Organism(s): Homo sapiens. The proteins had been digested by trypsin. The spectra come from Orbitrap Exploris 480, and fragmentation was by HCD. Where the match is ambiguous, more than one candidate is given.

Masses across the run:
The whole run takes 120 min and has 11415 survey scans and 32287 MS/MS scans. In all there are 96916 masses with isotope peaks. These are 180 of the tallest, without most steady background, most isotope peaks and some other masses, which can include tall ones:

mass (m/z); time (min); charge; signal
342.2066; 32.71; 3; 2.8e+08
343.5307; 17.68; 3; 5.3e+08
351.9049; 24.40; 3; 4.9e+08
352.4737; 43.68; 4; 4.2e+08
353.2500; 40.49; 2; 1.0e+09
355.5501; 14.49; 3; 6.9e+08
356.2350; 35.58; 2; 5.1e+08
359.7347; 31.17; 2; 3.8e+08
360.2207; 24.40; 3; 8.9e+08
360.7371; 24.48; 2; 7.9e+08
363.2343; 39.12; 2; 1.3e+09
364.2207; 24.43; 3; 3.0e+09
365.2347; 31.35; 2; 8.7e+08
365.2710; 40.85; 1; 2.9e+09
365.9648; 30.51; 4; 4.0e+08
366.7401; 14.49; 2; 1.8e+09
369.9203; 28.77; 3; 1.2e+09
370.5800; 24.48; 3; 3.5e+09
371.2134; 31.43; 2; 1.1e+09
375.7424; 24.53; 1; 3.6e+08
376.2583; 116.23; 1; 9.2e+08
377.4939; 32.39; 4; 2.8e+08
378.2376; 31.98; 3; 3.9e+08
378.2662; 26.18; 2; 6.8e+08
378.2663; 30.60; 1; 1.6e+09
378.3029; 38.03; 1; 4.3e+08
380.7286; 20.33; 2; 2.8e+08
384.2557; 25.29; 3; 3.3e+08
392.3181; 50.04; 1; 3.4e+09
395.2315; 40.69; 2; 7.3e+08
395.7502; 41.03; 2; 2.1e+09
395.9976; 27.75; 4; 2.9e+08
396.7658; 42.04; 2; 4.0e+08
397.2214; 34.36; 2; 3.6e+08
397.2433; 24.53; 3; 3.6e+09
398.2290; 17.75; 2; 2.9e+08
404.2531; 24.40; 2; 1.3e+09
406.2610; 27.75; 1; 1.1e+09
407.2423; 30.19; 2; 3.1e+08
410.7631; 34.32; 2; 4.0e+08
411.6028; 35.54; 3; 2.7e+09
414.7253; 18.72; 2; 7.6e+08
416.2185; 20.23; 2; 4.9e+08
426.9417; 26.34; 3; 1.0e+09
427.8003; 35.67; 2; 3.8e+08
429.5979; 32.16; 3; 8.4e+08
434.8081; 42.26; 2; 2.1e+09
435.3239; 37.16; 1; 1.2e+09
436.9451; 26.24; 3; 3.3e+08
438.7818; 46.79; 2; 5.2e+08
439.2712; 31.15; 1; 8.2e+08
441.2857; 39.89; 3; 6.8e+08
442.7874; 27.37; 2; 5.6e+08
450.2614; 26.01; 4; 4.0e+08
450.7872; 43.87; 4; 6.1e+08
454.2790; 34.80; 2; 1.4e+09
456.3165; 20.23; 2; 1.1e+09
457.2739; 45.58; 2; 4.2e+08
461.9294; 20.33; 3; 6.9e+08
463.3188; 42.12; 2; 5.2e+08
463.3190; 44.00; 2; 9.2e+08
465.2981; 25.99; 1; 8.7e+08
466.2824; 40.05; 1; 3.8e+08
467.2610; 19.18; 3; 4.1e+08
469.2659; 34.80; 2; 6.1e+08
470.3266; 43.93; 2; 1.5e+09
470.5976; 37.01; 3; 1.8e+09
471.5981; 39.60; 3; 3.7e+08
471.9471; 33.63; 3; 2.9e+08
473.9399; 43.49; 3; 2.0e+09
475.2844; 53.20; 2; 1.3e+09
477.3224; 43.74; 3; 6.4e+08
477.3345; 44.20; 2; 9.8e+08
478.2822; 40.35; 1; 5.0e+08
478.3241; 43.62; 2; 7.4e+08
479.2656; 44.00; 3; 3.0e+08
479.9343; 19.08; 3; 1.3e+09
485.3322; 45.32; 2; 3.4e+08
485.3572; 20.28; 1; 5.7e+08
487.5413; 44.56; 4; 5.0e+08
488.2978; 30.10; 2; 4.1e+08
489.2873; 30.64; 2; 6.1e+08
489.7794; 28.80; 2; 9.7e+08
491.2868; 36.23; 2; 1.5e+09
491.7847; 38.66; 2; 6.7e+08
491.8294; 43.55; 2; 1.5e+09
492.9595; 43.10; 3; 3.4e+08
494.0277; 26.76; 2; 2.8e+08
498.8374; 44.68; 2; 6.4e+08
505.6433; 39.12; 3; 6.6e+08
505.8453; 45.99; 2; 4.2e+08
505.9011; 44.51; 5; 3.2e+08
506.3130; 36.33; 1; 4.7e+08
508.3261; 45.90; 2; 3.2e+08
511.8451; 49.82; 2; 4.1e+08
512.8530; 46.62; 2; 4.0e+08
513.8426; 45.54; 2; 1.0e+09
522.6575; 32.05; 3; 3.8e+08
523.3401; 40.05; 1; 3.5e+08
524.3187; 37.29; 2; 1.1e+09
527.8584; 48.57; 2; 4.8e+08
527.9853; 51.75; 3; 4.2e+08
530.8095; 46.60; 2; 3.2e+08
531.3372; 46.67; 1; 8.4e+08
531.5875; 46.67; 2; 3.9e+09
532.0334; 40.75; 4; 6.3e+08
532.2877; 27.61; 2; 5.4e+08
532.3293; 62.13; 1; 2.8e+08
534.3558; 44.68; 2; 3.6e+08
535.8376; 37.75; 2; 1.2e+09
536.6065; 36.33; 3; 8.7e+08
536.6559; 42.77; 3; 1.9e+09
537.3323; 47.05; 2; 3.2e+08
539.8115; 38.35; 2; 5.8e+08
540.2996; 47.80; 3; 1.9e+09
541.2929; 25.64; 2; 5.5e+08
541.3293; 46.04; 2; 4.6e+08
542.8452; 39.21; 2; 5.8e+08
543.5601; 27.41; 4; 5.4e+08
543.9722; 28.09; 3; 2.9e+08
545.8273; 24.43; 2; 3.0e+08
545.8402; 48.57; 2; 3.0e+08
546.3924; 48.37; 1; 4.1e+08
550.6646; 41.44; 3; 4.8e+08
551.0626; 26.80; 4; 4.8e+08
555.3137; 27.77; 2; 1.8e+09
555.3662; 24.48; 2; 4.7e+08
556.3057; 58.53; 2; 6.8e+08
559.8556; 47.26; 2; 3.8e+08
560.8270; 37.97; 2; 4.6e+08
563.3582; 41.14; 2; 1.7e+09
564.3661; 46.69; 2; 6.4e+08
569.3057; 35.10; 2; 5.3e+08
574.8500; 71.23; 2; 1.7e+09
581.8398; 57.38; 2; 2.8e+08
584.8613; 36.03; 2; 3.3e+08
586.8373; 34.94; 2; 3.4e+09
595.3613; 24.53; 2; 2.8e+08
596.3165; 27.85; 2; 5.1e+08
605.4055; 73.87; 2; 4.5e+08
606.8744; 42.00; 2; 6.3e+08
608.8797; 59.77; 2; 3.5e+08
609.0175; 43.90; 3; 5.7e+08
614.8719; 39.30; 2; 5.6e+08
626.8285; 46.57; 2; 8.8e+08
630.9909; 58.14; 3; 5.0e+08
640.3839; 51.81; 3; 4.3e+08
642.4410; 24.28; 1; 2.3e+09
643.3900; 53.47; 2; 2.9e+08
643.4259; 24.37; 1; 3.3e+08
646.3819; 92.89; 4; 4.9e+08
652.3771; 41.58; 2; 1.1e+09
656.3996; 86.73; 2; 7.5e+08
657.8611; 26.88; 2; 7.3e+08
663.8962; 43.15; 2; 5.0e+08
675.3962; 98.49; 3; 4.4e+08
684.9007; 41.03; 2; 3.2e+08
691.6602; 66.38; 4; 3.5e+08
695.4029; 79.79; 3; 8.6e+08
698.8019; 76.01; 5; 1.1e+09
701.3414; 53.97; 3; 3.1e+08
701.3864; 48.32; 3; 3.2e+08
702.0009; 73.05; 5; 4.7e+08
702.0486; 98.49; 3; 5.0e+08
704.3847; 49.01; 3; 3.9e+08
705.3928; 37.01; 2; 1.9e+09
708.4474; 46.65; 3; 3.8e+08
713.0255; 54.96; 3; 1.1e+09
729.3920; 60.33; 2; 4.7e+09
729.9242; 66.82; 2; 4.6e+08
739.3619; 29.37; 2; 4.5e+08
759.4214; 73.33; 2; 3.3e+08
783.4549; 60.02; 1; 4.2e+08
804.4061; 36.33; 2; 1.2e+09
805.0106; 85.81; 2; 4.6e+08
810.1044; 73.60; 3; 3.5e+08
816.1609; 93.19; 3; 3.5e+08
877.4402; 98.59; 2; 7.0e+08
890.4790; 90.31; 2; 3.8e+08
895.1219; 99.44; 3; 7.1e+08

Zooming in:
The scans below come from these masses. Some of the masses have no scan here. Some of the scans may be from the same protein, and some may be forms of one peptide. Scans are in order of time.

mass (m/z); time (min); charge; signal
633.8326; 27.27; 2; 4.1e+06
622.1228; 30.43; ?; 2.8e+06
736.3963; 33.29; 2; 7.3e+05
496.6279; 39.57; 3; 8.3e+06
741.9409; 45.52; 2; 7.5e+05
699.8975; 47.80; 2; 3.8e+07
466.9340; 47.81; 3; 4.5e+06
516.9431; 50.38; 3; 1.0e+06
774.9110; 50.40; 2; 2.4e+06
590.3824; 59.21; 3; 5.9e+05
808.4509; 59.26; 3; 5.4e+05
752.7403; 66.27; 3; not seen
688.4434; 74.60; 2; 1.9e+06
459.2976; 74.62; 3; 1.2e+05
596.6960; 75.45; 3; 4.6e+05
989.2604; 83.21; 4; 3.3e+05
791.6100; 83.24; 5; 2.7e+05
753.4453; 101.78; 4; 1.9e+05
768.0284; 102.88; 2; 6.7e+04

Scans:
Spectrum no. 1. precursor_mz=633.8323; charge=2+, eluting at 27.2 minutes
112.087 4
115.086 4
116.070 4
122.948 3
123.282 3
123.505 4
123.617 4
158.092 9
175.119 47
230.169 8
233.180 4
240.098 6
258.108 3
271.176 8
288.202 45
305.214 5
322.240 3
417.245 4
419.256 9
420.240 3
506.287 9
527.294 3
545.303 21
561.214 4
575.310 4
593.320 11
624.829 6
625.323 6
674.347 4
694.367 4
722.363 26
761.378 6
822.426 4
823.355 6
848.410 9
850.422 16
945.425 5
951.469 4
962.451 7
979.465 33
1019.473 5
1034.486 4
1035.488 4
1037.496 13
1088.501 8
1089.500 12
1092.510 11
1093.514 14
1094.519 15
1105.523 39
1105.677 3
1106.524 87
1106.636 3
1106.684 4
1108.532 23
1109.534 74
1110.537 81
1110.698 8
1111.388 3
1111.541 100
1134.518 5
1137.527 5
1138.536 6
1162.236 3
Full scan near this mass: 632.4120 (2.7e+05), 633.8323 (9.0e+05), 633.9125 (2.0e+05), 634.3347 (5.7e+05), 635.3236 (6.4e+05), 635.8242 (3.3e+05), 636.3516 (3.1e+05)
Interpreted peaks: y1 +R 175.119; y2 +L 288.202; y3 +E 417.245; y4 +Q 545.303; y5 +E 674.347; y6 +S 761.378; y7 +S 848.410; b1 +[TMTpro]-N 419.256; b2 +S 506.287; b3 +S 593.320; b4 +E 722.363; b5 +Q 850.422; b6 +E 979.465; y1-17 158.092; y2-17 271.176; y4-18 527.294; b3-18 575.310; a4 694.367; a5 822.426; a6 951.469; precursor-18^2 624.829; precursor-17^2 625.323; R-17 immonium 112.087; intact tag 305.214
Call: [TMTpro]-NSSEQELR
Conf.: very strong, 99%
Other contenders: none found
Source protein: Endophilin-B1 (SH3GLB1, Q9Y371)

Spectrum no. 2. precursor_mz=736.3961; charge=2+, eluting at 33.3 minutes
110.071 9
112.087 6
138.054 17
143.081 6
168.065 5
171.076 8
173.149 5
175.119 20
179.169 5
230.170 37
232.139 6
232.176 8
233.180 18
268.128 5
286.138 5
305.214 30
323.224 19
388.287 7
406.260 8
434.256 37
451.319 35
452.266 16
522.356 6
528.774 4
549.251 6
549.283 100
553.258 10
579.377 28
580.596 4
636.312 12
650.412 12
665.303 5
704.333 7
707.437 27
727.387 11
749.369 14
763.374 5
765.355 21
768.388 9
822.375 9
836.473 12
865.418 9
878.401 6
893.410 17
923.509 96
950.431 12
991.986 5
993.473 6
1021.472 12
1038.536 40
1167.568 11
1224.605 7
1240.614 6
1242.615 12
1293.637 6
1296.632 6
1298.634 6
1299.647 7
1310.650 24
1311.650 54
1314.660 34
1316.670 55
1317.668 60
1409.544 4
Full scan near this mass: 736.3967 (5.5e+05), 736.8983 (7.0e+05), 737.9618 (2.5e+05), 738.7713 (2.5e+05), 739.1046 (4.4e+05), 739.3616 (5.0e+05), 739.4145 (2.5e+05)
Interpreted peaks: y1 +K[TMTpro] 451.319; y2 +A 522.356; y3 +G 579.377; y4 +A 650.412; y5 +G 707.437; y6 +E 836.473; y7 +S 923.509; y8 +N[Deamidated] 1038.536; b1 +[TMTpro]-E 434.256; b2 +N[Deamidated] 549.283; b3 +S 636.312; b4 +E 765.355; b5 +G 822.375; b6 +A 893.410; b7 +G 950.431; b8 +A 1021.472; a1 406.260; a6 865.418; a8 993.473; precursor-18^2 727.387; intact tag 305.214
Call: [TMTpro]-EN[Deamidated]SEGAGAK[TMTpro]
Conf.: very strong, 99%
Other contenders: none found
Source protein: Prefoldin subunit 2 (PFDN2, Q9UHV9)

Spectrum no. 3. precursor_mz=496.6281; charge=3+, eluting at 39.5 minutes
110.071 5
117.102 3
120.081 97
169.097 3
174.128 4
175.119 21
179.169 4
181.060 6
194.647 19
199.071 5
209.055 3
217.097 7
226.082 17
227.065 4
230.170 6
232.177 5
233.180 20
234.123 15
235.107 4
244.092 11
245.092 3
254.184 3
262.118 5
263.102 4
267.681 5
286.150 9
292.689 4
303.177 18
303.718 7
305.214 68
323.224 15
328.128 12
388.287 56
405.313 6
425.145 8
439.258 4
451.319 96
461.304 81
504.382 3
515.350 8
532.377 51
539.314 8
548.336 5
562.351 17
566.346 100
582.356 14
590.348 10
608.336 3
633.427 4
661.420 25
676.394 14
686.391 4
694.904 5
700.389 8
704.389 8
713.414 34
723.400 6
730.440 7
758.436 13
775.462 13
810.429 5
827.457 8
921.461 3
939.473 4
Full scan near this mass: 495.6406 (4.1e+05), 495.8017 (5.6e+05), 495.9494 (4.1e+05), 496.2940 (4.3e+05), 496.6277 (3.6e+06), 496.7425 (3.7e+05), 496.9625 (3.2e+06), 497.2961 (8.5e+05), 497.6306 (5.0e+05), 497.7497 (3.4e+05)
Interpreted peaks: y1 +K[TMTpro] 451.319; y2 +D 566.346; y3 +F 713.414; y4 +N 827.457; y6^2 +K[TMTpro]E 694.904; b2 +VK[TMTpro] 532.377; b3 +E 661.420; b4 +N 775.462; y2-18 548.336; y4-17 810.429; y5-17 939.473; y6-17^2 686.391; b2-17 515.350; b4-17 758.436; a2 504.382; a3 633.427; internal-EN-18 226.082; internal-NF-28 234.123; internal-FD-28 235.107; internal-EN 244.092; internal-NF 262.118; internal-FD 263.102; internal-K[TMTpro]E 562.351; internal-K[TMTpro]EN 676.394; F immonium 120.081; intact tag 305.214
Call: VK[TMTpro]ENFDK[TMTpro]
Conf.: very strong, 99%
Other contenders: none found
Source protein: Retinol-binding protein 4 (RBP4, P02753) (or a close relative)

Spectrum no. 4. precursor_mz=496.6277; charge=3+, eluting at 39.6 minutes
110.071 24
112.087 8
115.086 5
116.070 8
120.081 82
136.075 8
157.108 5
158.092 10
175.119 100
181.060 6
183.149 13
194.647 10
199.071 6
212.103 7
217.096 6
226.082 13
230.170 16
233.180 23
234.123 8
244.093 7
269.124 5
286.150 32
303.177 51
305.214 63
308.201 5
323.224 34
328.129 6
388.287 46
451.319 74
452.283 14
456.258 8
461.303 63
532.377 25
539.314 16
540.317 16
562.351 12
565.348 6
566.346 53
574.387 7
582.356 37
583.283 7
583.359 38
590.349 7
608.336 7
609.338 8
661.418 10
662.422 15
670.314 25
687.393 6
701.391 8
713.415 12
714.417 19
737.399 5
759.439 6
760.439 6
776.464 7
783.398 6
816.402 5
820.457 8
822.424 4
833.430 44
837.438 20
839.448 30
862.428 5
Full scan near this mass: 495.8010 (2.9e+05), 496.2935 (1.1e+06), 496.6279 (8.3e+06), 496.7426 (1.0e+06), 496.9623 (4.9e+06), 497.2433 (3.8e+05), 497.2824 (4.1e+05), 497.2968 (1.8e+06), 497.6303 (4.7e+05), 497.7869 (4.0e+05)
Same precursor as scan 3 and at about the same time. The peaks in common include scan 3's b2, b3, y1, y2 and y3.
Interpreted peaks: y1 +K[TMTpro] 451.319; y2 +D 566.346; y3 +F 713.415; b2 +VK[TMTpro] 532.377; b3 +E 661.418; F immonium 120.081; intact tag 305.214
Call: VK[TMTpro]ENFDK[TMTpro]
Conf.: strong, 95%
Other contenders: none found
Source protein: Retinol-binding protein 4 (RBP4, P02753) (or a close relative)

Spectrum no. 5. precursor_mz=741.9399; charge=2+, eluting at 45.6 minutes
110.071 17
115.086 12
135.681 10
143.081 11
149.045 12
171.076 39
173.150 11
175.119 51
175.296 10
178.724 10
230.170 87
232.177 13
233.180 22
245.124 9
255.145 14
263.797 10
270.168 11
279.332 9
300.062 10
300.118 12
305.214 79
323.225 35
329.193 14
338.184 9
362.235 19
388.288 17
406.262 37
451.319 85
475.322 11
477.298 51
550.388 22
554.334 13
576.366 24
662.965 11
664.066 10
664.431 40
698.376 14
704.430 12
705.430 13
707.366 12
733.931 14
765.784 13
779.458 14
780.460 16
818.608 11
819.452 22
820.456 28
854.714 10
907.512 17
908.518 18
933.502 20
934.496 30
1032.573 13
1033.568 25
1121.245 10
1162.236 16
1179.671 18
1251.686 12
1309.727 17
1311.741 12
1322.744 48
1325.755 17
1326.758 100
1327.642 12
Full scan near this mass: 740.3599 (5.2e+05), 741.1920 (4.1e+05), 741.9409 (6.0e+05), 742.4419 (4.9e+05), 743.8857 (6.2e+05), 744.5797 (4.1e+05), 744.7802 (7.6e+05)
Interpreted peaks: y1 +K[TMTpro] 451.319; y2 +V 550.388; y3 +N 664.431; y4 +D 779.458; y5 +Q 907.512; b1 +[TMTpro]-T 406.262; b2 +A 477.298; b3 +V 576.366; b4 +Q 704.430; b5 +D 819.452; b6 +N 933.502; intact tag 305.214; y5 13C 908.518
Call: [TMTpro]-TAVQDNVK[TMTpro]
Conf.: very strong, 99%
Other contenders: none found
Source protein: Aquaporin-1 (AQP1, P29972)

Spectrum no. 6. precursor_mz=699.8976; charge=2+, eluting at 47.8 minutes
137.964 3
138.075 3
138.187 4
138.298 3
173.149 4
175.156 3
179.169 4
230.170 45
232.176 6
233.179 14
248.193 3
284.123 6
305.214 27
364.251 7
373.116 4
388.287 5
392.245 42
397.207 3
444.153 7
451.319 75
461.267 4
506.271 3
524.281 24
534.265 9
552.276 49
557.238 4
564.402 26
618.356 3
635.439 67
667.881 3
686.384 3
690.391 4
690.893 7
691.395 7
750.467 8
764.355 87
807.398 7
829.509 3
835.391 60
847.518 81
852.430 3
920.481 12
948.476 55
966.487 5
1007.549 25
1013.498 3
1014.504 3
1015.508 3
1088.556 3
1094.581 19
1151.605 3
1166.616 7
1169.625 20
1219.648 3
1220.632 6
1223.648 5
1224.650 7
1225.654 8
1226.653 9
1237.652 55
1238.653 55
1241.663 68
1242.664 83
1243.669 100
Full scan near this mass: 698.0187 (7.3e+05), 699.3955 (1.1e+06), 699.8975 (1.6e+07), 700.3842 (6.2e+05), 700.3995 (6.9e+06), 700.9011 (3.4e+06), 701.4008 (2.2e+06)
Interpreted peaks: y1 +K[TMTpro] 451.319; y2 +I 564.402; y3 +A 635.439; y4 +D 750.467; y5 +P 847.518; y6 +C[Carbamidomethyl] 1007.549; b1 +[TMTpro]-S 392.245; b2 +C[Carbamidomethyl] 552.276; b4 +PD 764.355; b5 +A 835.391; b6 +I 948.476; y5-18 829.509; b2-18 534.265; a1 364.251; a2 524.281; a5 807.398; a6 920.481; precursor-18^2 690.893; internal-PDA 284.123; internal-C[Carbamidomethyl]PD 373.116; internal-PDAI 397.207; internal-C[Carbamidomethyl]PDA 444.153; intact tag 305.214; precursor-18^2 13C 691.395
Call: [TMTpro]-SC[Carbamidomethyl]PDAIK[TMTpro]
Conf.: very strong, 99%
Other contenders: none found
Source protein: CD9 antigen (CD9, P21926)

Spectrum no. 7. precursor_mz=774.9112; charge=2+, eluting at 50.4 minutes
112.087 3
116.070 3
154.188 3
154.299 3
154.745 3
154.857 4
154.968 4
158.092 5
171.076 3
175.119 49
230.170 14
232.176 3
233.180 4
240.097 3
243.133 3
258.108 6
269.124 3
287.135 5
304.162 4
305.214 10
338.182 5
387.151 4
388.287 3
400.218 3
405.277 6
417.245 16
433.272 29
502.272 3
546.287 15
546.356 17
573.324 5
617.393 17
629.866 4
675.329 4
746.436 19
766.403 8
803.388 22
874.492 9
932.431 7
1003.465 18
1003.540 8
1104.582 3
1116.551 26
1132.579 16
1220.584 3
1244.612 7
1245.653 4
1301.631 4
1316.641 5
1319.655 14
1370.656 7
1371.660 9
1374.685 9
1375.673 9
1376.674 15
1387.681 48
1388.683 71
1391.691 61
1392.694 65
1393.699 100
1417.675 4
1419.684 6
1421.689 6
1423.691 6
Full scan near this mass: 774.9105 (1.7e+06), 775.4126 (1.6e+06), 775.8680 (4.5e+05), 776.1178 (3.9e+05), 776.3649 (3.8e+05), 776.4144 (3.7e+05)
Interpreted peaks: y1 +R 175.119; y2 +E 304.162; y3 +L 417.245; y4 +E 546.287; y5 +E 675.329; y6 +Q 803.388; y7 +E 932.431; y8 +A 1003.465; y9 +L 1116.551; b1 +[TMTpro]-Q 433.272; b2 +L 546.356; b3 +A 617.393; b4 +E 746.436; b5 +Q 874.492; b6 +E 1003.540; b7 +E 1132.579; b8 +L 1245.653; y1-17 158.092; y2-17 287.135; y3-17 400.218; a1 405.277; a7 1104.582; precursor-17^2 766.403; internal-EQE 387.151; R-17 immonium 112.087; intact tag 305.214
Call: [TMTpro]-QLAEQEELER
Conf.: very strong, 99%
Other contenders: none found
Source protein: Switch-associated protein 70 (SWAP70, Q9UH65)

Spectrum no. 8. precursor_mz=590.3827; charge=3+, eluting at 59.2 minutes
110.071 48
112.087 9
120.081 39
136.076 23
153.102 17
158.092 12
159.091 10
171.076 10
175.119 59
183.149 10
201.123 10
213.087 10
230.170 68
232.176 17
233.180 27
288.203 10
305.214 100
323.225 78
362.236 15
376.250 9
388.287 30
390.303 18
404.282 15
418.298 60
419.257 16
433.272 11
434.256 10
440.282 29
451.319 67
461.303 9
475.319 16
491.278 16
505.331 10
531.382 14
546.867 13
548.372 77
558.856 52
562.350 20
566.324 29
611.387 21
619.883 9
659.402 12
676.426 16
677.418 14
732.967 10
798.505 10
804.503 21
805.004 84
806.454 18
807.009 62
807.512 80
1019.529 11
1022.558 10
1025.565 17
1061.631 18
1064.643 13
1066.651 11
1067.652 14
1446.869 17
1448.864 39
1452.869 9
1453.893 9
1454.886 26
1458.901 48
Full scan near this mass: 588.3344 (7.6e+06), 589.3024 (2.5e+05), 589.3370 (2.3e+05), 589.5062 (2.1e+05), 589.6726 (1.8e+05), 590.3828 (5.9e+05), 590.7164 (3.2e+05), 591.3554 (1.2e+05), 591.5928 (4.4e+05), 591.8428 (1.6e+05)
Interpreted peaks: y1 +K[TMTpro] 451.319; y2 +P 548.372; y3 +E 677.418; y4 +E 806.454; y5^2 +K[TMTpro] 619.883; y6^2 +L 676.426; b1 +[TMTpro]-I 418.298; b2 +L 531.382; b4^2 +K[TMTpro]E 546.867; b5^2 +E 611.387; y3-18 659.402; a1 390.303; intact tag 305.214
Call: [TMTpro]-ILK[TMTpro]EEPK[TMTpro]
Conf.: very strong, 99%
Other contenders: none found
Source protein: Ataxin-2-like protein (ATXN2L, Q8WWM7)

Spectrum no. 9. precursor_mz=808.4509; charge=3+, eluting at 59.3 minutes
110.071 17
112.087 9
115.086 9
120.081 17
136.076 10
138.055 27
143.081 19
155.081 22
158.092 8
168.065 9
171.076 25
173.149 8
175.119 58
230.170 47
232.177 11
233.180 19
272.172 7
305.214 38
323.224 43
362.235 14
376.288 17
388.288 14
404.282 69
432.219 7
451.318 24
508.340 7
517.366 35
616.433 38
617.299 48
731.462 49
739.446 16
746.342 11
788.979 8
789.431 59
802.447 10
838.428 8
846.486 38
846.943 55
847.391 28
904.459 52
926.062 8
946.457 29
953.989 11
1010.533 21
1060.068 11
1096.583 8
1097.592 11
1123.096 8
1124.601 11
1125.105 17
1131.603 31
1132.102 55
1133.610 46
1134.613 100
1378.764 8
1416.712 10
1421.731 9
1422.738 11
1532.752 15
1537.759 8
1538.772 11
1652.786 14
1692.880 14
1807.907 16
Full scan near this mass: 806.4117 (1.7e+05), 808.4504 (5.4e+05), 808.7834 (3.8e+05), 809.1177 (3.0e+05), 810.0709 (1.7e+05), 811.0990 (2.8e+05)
Interpreted peaks: y1 +R 175.119; y3 +QE 432.219; y5 +GQ 617.299; y6 +E 746.342; y7 +T 847.391; y8 +V 946.457; y9 +K[TMTpro] 1378.764; y11^2 +AQ 789.431; y12 +D 1692.880; y12^2 846.943; y13 +N[Deamidated] 1807.907; y13^2 904.459; y14^2 +V 953.989; y15^2 +L 1010.533; b1 +[TMTpro]-V 404.282; b2 +L 517.366; b3 +V 616.433; b4 +N[Deamidated] 731.462; b5 +D 846.486; b8^2 +AQK[TMTpro] 739.446; b9^2 +V 788.979; b15^2 1125.105; y1-17 158.092; y12-17^2 838.428; a1 376.288; precursor-18^3 802.447; R-17 immonium 112.087; intact tag 305.214
Call: [TMTpro]-VLVN[Deamidated]DAQK[TMTpro]VTEGQQER
Conf.: very strong, 99%
Other contenders: none found
Source protein: Transcription intermediary factor 1-beta (TRIM28, Q13263)

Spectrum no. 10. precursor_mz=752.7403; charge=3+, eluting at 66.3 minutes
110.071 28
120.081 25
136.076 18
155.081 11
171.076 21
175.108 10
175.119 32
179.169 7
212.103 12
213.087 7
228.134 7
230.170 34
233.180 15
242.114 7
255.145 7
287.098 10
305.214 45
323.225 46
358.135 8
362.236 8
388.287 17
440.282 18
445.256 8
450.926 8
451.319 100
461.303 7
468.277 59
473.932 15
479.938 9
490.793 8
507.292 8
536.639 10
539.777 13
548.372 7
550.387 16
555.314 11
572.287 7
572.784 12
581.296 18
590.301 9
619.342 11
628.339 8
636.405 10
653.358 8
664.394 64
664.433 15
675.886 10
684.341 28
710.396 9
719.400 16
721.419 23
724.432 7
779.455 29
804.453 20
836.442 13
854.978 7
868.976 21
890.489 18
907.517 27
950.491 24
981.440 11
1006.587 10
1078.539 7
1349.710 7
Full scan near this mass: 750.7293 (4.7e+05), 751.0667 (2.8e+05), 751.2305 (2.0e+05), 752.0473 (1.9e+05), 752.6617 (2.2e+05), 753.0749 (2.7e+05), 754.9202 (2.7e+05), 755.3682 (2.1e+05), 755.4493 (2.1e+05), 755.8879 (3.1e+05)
Relative to scan 5, the neutral mass is about 773.33 Da heavier. The peaks in common include scan 5's y1, y2, y3, y4 and y5. Moved by the same mass: that scan's b3 to 1349.710 (b10 here).
Interpreted peaks: y1 +K[TMTpro] 451.319; y2 +V 550.387; y3 +N 664.433; y4 +D 779.455; y5 +Q 907.517; y6 +V 1006.587; b1 +[TMTpro]-Y 468.277; b3 +PV 664.394; b4 +G 721.419; b5 +N[Deamidated] 836.442; b6 +N 950.491; b7 +Q 1078.539; b10 +TAV 1349.710; y5-17 890.489; y5-18^2 445.256; a1 440.282; a3 636.405; internal-VQ 228.134; internal-GN[Deamidated]N 287.098; internal-N[Deamidated]NQ 358.135; Y immonium 136.076; intact tag 305.214
Call: [TMTpro]-YPVGN[Deamidated]NQTAVQDNVK[TMTpro]
Conf.: strong, 95%
Other contenders: none found
Source protein: Aquaporin-1 (AQP1, P29972)

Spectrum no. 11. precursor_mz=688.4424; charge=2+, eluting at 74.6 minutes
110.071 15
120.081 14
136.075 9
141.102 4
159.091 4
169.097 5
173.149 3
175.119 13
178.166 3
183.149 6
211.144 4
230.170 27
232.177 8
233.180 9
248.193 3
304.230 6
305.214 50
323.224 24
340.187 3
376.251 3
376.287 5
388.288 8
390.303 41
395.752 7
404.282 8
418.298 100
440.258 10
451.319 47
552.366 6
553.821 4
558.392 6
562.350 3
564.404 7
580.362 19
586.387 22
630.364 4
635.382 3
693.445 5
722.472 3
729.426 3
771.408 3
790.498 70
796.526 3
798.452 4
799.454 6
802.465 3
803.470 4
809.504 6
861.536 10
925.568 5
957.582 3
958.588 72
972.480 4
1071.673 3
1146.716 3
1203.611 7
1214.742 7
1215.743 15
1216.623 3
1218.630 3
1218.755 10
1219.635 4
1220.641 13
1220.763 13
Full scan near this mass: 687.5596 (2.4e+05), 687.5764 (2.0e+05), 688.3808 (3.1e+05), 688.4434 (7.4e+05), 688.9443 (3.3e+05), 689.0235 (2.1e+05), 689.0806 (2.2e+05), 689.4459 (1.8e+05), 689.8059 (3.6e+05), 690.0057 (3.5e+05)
Interpreted peaks: y1 +K[TMTpro] 451.319; y2 +L 564.404; y3 +E 693.445; y4 +P 790.498; y4^2 395.752; y5 +A 861.536; y6 +P 958.588; b1 +[TMTpro]-L 418.298; b3 +PA 586.387; b6 +PEL 925.568; a1 390.303; a3 558.392; internal-PA-28 141.102; internal-PA 169.097; internal-PEL 340.187; intact tag 305.214
Call: [TMTpro]-LPAPELK[TMTpro]
Conf.: very strong, 99%
Other contenders: none found
Source protein: Uncharacterized protein C18orf63 (C18orf63, Q68DL7)

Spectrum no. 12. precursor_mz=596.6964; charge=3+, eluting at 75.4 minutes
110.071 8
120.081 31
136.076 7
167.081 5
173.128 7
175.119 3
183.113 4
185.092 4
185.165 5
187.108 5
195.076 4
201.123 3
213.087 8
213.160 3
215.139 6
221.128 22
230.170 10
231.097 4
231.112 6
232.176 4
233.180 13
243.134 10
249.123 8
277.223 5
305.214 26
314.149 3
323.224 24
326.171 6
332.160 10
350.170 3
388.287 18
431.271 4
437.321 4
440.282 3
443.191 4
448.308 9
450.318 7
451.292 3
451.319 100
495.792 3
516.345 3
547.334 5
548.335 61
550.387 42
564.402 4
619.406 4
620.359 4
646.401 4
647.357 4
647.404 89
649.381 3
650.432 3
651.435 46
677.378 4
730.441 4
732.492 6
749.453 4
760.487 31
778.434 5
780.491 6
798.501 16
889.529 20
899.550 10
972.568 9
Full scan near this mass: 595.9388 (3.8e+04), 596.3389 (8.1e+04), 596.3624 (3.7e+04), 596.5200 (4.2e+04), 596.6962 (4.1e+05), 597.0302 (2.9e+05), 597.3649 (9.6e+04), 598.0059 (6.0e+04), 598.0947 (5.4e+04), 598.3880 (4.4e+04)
Interpreted peaks: y1 +K[TMTpro] 451.319; y2 +V 550.387; y3 +T 651.435; y4 +F 798.501; y5 +T 899.550; b2 +K[TMTpro]D 548.335; b3 +V 647.404; b4 +L 760.487; b5 +E 889.529; b6^2 +T 495.792; y4-18 780.491; b6-18 972.568; a3 619.406; a4 732.492; internal-TV-28 173.128; internal-TV-18 183.113; internal-VL-28 185.165; internal-TV 201.123; internal-ET-18 213.087; internal-VL 213.160; internal-LE-28 215.139; internal-TF-28 221.128; internal-ET 231.097; internal-TF-18 231.112; internal-LE 243.134; internal-TF 249.123; internal-TFT-18 332.160; internal-TFT 350.170; F immonium 120.081; intact tag 305.214
Call: K[TMTpro]DVLETFTVK[TMTpro]
Conf.: very strong, 98%
Other contenders: none found
Source protein: CD9 antigen (CD9, P21926)

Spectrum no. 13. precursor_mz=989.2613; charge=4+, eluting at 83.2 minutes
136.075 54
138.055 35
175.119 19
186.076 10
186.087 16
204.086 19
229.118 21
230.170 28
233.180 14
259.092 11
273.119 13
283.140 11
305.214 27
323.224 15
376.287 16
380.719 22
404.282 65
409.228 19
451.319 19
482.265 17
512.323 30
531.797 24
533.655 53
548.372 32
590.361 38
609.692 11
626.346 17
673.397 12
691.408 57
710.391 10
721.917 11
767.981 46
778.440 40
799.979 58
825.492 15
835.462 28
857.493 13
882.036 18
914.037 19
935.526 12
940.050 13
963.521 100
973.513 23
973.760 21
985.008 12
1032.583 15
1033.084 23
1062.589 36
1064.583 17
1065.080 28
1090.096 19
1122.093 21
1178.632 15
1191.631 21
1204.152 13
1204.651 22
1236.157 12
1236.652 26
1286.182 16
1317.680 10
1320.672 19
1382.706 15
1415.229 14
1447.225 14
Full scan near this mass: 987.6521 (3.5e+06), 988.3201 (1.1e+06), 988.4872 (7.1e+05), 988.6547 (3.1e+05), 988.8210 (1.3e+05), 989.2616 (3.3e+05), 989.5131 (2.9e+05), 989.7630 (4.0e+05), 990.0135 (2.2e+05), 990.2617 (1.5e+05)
Interpreted peaks: y1 +K[TMTpro] 451.319; y2 +P 548.372; y8^2 799.979; y8^3 533.655; y9^2 +N[Deamidated] 857.493; y10^2 +I 914.037; y10^3 609.692; y13^2 +ADD 1064.583; y14^2 +D 1122.093; y15^2 +L 1178.632; y16^2 +D 1236.157; y17^2 +Y 1317.680; b1 +[TMTpro]-V 404.282; b2 +W 590.361; b3 +T 691.408; b4 +S 778.440; b5 +G 835.462; b6 +Q 963.521; b7 +V 1062.589; b8 +E 1191.631; b9 +E 1320.672; y8-64^2 767.981; y9-64^2 825.492; y10-64^2 882.036; y13-64^2 1032.583; y14-64^2 1090.096; y16-64^2 1204.152; b3-18 673.397; a1 376.287; a6 935.526; precursor-17^4 985.008; internal-GQ 186.087; internal-VE 229.118; internal-EE 259.092; internal-SGQ 273.119; Y immonium 136.075; intact tag 305.214; y13-64^2 13C 1033.084; y13^2 13C 1065.080; y16-64^2 13C 1204.651; y16^2 13C 1236.652
Call: [TMTpro]-VWTSGQVEEYDLDADDIN[Deamidated]SRVEM[Oxidation]K[TMTpro]PK[TMTpro]
Conf.: very strong, 98%
Other contenders: none found
Source protein: Aquaporin-1 (AQP1, P29972)

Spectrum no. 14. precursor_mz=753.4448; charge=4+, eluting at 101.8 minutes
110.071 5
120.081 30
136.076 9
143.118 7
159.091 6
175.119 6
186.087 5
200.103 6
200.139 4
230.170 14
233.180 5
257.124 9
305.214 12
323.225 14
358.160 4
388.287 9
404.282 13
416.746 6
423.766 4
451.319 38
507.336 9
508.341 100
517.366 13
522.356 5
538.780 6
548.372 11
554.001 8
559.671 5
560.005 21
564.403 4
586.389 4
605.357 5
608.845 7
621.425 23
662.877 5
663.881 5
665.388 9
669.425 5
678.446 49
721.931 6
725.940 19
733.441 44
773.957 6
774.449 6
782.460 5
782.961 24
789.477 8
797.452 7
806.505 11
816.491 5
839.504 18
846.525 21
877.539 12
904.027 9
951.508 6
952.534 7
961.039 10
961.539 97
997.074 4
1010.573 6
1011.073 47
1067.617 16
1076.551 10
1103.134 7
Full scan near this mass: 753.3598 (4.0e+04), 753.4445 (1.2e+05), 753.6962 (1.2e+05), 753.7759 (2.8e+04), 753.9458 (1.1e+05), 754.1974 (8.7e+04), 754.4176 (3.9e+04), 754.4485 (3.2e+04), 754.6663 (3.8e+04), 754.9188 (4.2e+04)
Interpreted peaks: y1 +K[TMTpro] 451.319; y2 +G 508.341; y3 +I 621.425; y4 +G 678.446; y5 +Q 806.505; y6 +A 877.539; b1 +[TMTpro]-V 404.282; b2 +I 517.366; b4 +SE 733.441; b5 +L 846.525; b8^2 +N[Deamidated]GK[TMTpro] 725.940; b9^2 +N 782.961; b10^2 +I 839.504; b11^2 +E 904.027; b13^2 +DV 1011.073; b14^2 +I 1067.617; b15^2 +A 1103.134; y5-17 789.477; b3-18 586.389; b9-18^2 773.957; b9-17^2 774.449; b12-18^2 952.534; internal-QG 186.087; internal-AQ 200.103; internal-AQG 257.124; internal-ELN[Deamidated] 358.160; internal-N[Deamidated]GK[TMTpro] 605.357; intact tag 305.214
Call: [TMTpro]-VISELN[Deamidated]GK[TMTpro]NIEDVIAQGIGK[TMTpro]
Conf.: moderate, 70%
Other contenders: [TMTpro]-VISELNGK[TMTpro]N[Deamidated]IEDVIAQGIGK[TMTpro] (very weak, 10%); another sequence or form (very weak, 20%)
Source protein: Large ribosomal subunit protein P2 (RPLP2, P05387), if the peptide is right

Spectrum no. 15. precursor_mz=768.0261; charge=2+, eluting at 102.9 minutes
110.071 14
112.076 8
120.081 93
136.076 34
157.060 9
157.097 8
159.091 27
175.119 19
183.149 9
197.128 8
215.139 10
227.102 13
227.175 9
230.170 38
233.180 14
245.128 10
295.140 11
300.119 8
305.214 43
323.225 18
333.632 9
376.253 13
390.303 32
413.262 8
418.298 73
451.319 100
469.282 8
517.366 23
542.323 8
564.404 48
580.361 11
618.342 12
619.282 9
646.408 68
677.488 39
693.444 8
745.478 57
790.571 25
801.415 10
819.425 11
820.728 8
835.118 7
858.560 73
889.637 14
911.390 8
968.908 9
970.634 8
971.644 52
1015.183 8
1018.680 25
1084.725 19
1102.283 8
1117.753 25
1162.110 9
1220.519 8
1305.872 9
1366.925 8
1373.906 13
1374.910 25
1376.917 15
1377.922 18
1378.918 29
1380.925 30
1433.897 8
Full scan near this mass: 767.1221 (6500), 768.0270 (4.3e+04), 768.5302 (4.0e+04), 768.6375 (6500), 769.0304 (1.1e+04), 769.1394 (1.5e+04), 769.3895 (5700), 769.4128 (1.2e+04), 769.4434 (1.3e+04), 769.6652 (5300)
Interpreted peaks: y1 +K[TMTpro] 451.319; y2 +I 564.404; y3 +L 677.488; y4 +L 790.571; y5 +V 889.637; y6 +E 1018.680; y7 +V 1117.753; b1 +[TMTpro]-I 418.298; b2 +V 517.366; b3 +E 646.408; b4 +V 745.478; b5 +L 858.560; b6 +L 971.644; b7 +I 1084.725; a1 390.303; internal-LL 227.175; intact tag 305.214
Call: [TMTpro]-IVEVLLIK[TMTpro]
Conf.: very strong, 99%
Other contenders: none found
Source protein: RNA binding motif protein, X-linked-like-1 (RBMXL1, Q96E39)

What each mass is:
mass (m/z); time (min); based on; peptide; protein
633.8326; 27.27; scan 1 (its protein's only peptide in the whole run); [TMTpro]-NSSEQELR; SH3GLB1 (rests on one peptide)
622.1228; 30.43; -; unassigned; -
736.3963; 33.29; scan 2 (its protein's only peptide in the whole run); [TMTpro]-EN[Deamidated]SEGAGAK[TMTpro]; PFDN2 (rests on one peptide)
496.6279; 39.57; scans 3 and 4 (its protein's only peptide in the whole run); VK[TMTpro]ENFDK[TMTpro]; RBP4 (or a close relative) (rests on one peptide)
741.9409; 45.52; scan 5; [TMTpro]-TAVQDNVK[TMTpro]; AQP1
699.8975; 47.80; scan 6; [TMTpro]-SC[Carbamidomethyl]PDAIK[TMTpro]; CD9
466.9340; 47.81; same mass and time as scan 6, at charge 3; [TMTpro]-SC[Carbamidomethyl]PDAIK[TMTpro]; CD9
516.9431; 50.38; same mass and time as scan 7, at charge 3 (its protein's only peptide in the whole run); [TMTpro]-QLAEQEELER; SWAP70 (rests on one peptide)
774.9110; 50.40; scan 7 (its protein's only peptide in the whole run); [TMTpro]-QLAEQEELER; SWAP70 (rests on one peptide)
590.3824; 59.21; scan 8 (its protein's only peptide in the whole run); [TMTpro]-ILK[TMTpro]EEPK[TMTpro]; ATXN2L (rests on one peptide)
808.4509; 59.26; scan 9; [TMTpro]-VLVN[Deamidated]DAQK[TMTpro]VTEGQQER; TRIM28
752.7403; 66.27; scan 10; [TMTpro]-YPVGN[Deamidated]NQTAVQDNVK[TMTpro]; AQP1
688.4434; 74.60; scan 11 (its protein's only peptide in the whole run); [TMTpro]-LPAPELK[TMTpro]; C18orf63 (rests on one peptide)
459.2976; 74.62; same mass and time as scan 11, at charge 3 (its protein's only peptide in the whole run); [TMTpro]-LPAPELK[TMTpro]; C18orf63 (rests on one peptide)
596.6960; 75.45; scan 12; K[TMTpro]DVLETFTVK[TMTpro]; CD9
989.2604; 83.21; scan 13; [TMTpro]-VWTSGQVEEYDLDADDIN[Deamidated]SRVEM[Oxidation]K[TMTpro]PK[TMTpro]; AQP1
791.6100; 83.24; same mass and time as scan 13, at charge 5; [TMTpro]-VWTSGQVEEYDLDADDIN[Deamidated]SRVEM[Oxidation]K[TMTpro]PK[TMTpro]; AQP1
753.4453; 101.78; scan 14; [TMTpro]-VISELN[Deamidated]GK[TMTpro]NIEDVIAQGIGK[TMTpro] (uncertain); RPLP2, if the peptide is right
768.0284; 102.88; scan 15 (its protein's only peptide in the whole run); [TMTpro]-IVEVLLIK[TMTpro]; RBMXL1 (rests on one peptide)

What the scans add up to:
- Scans 5, 10 and 13: 3 peptides of Aquaporin-1 (AQP1, P29972). These scans cover residues 37-51 and 244-269 of its 269 residues.
- Scans 6 and 12: 2 peptides of CD9 antigen (CD9, P21926). These scans cover residues 170-186 of its 228 residues.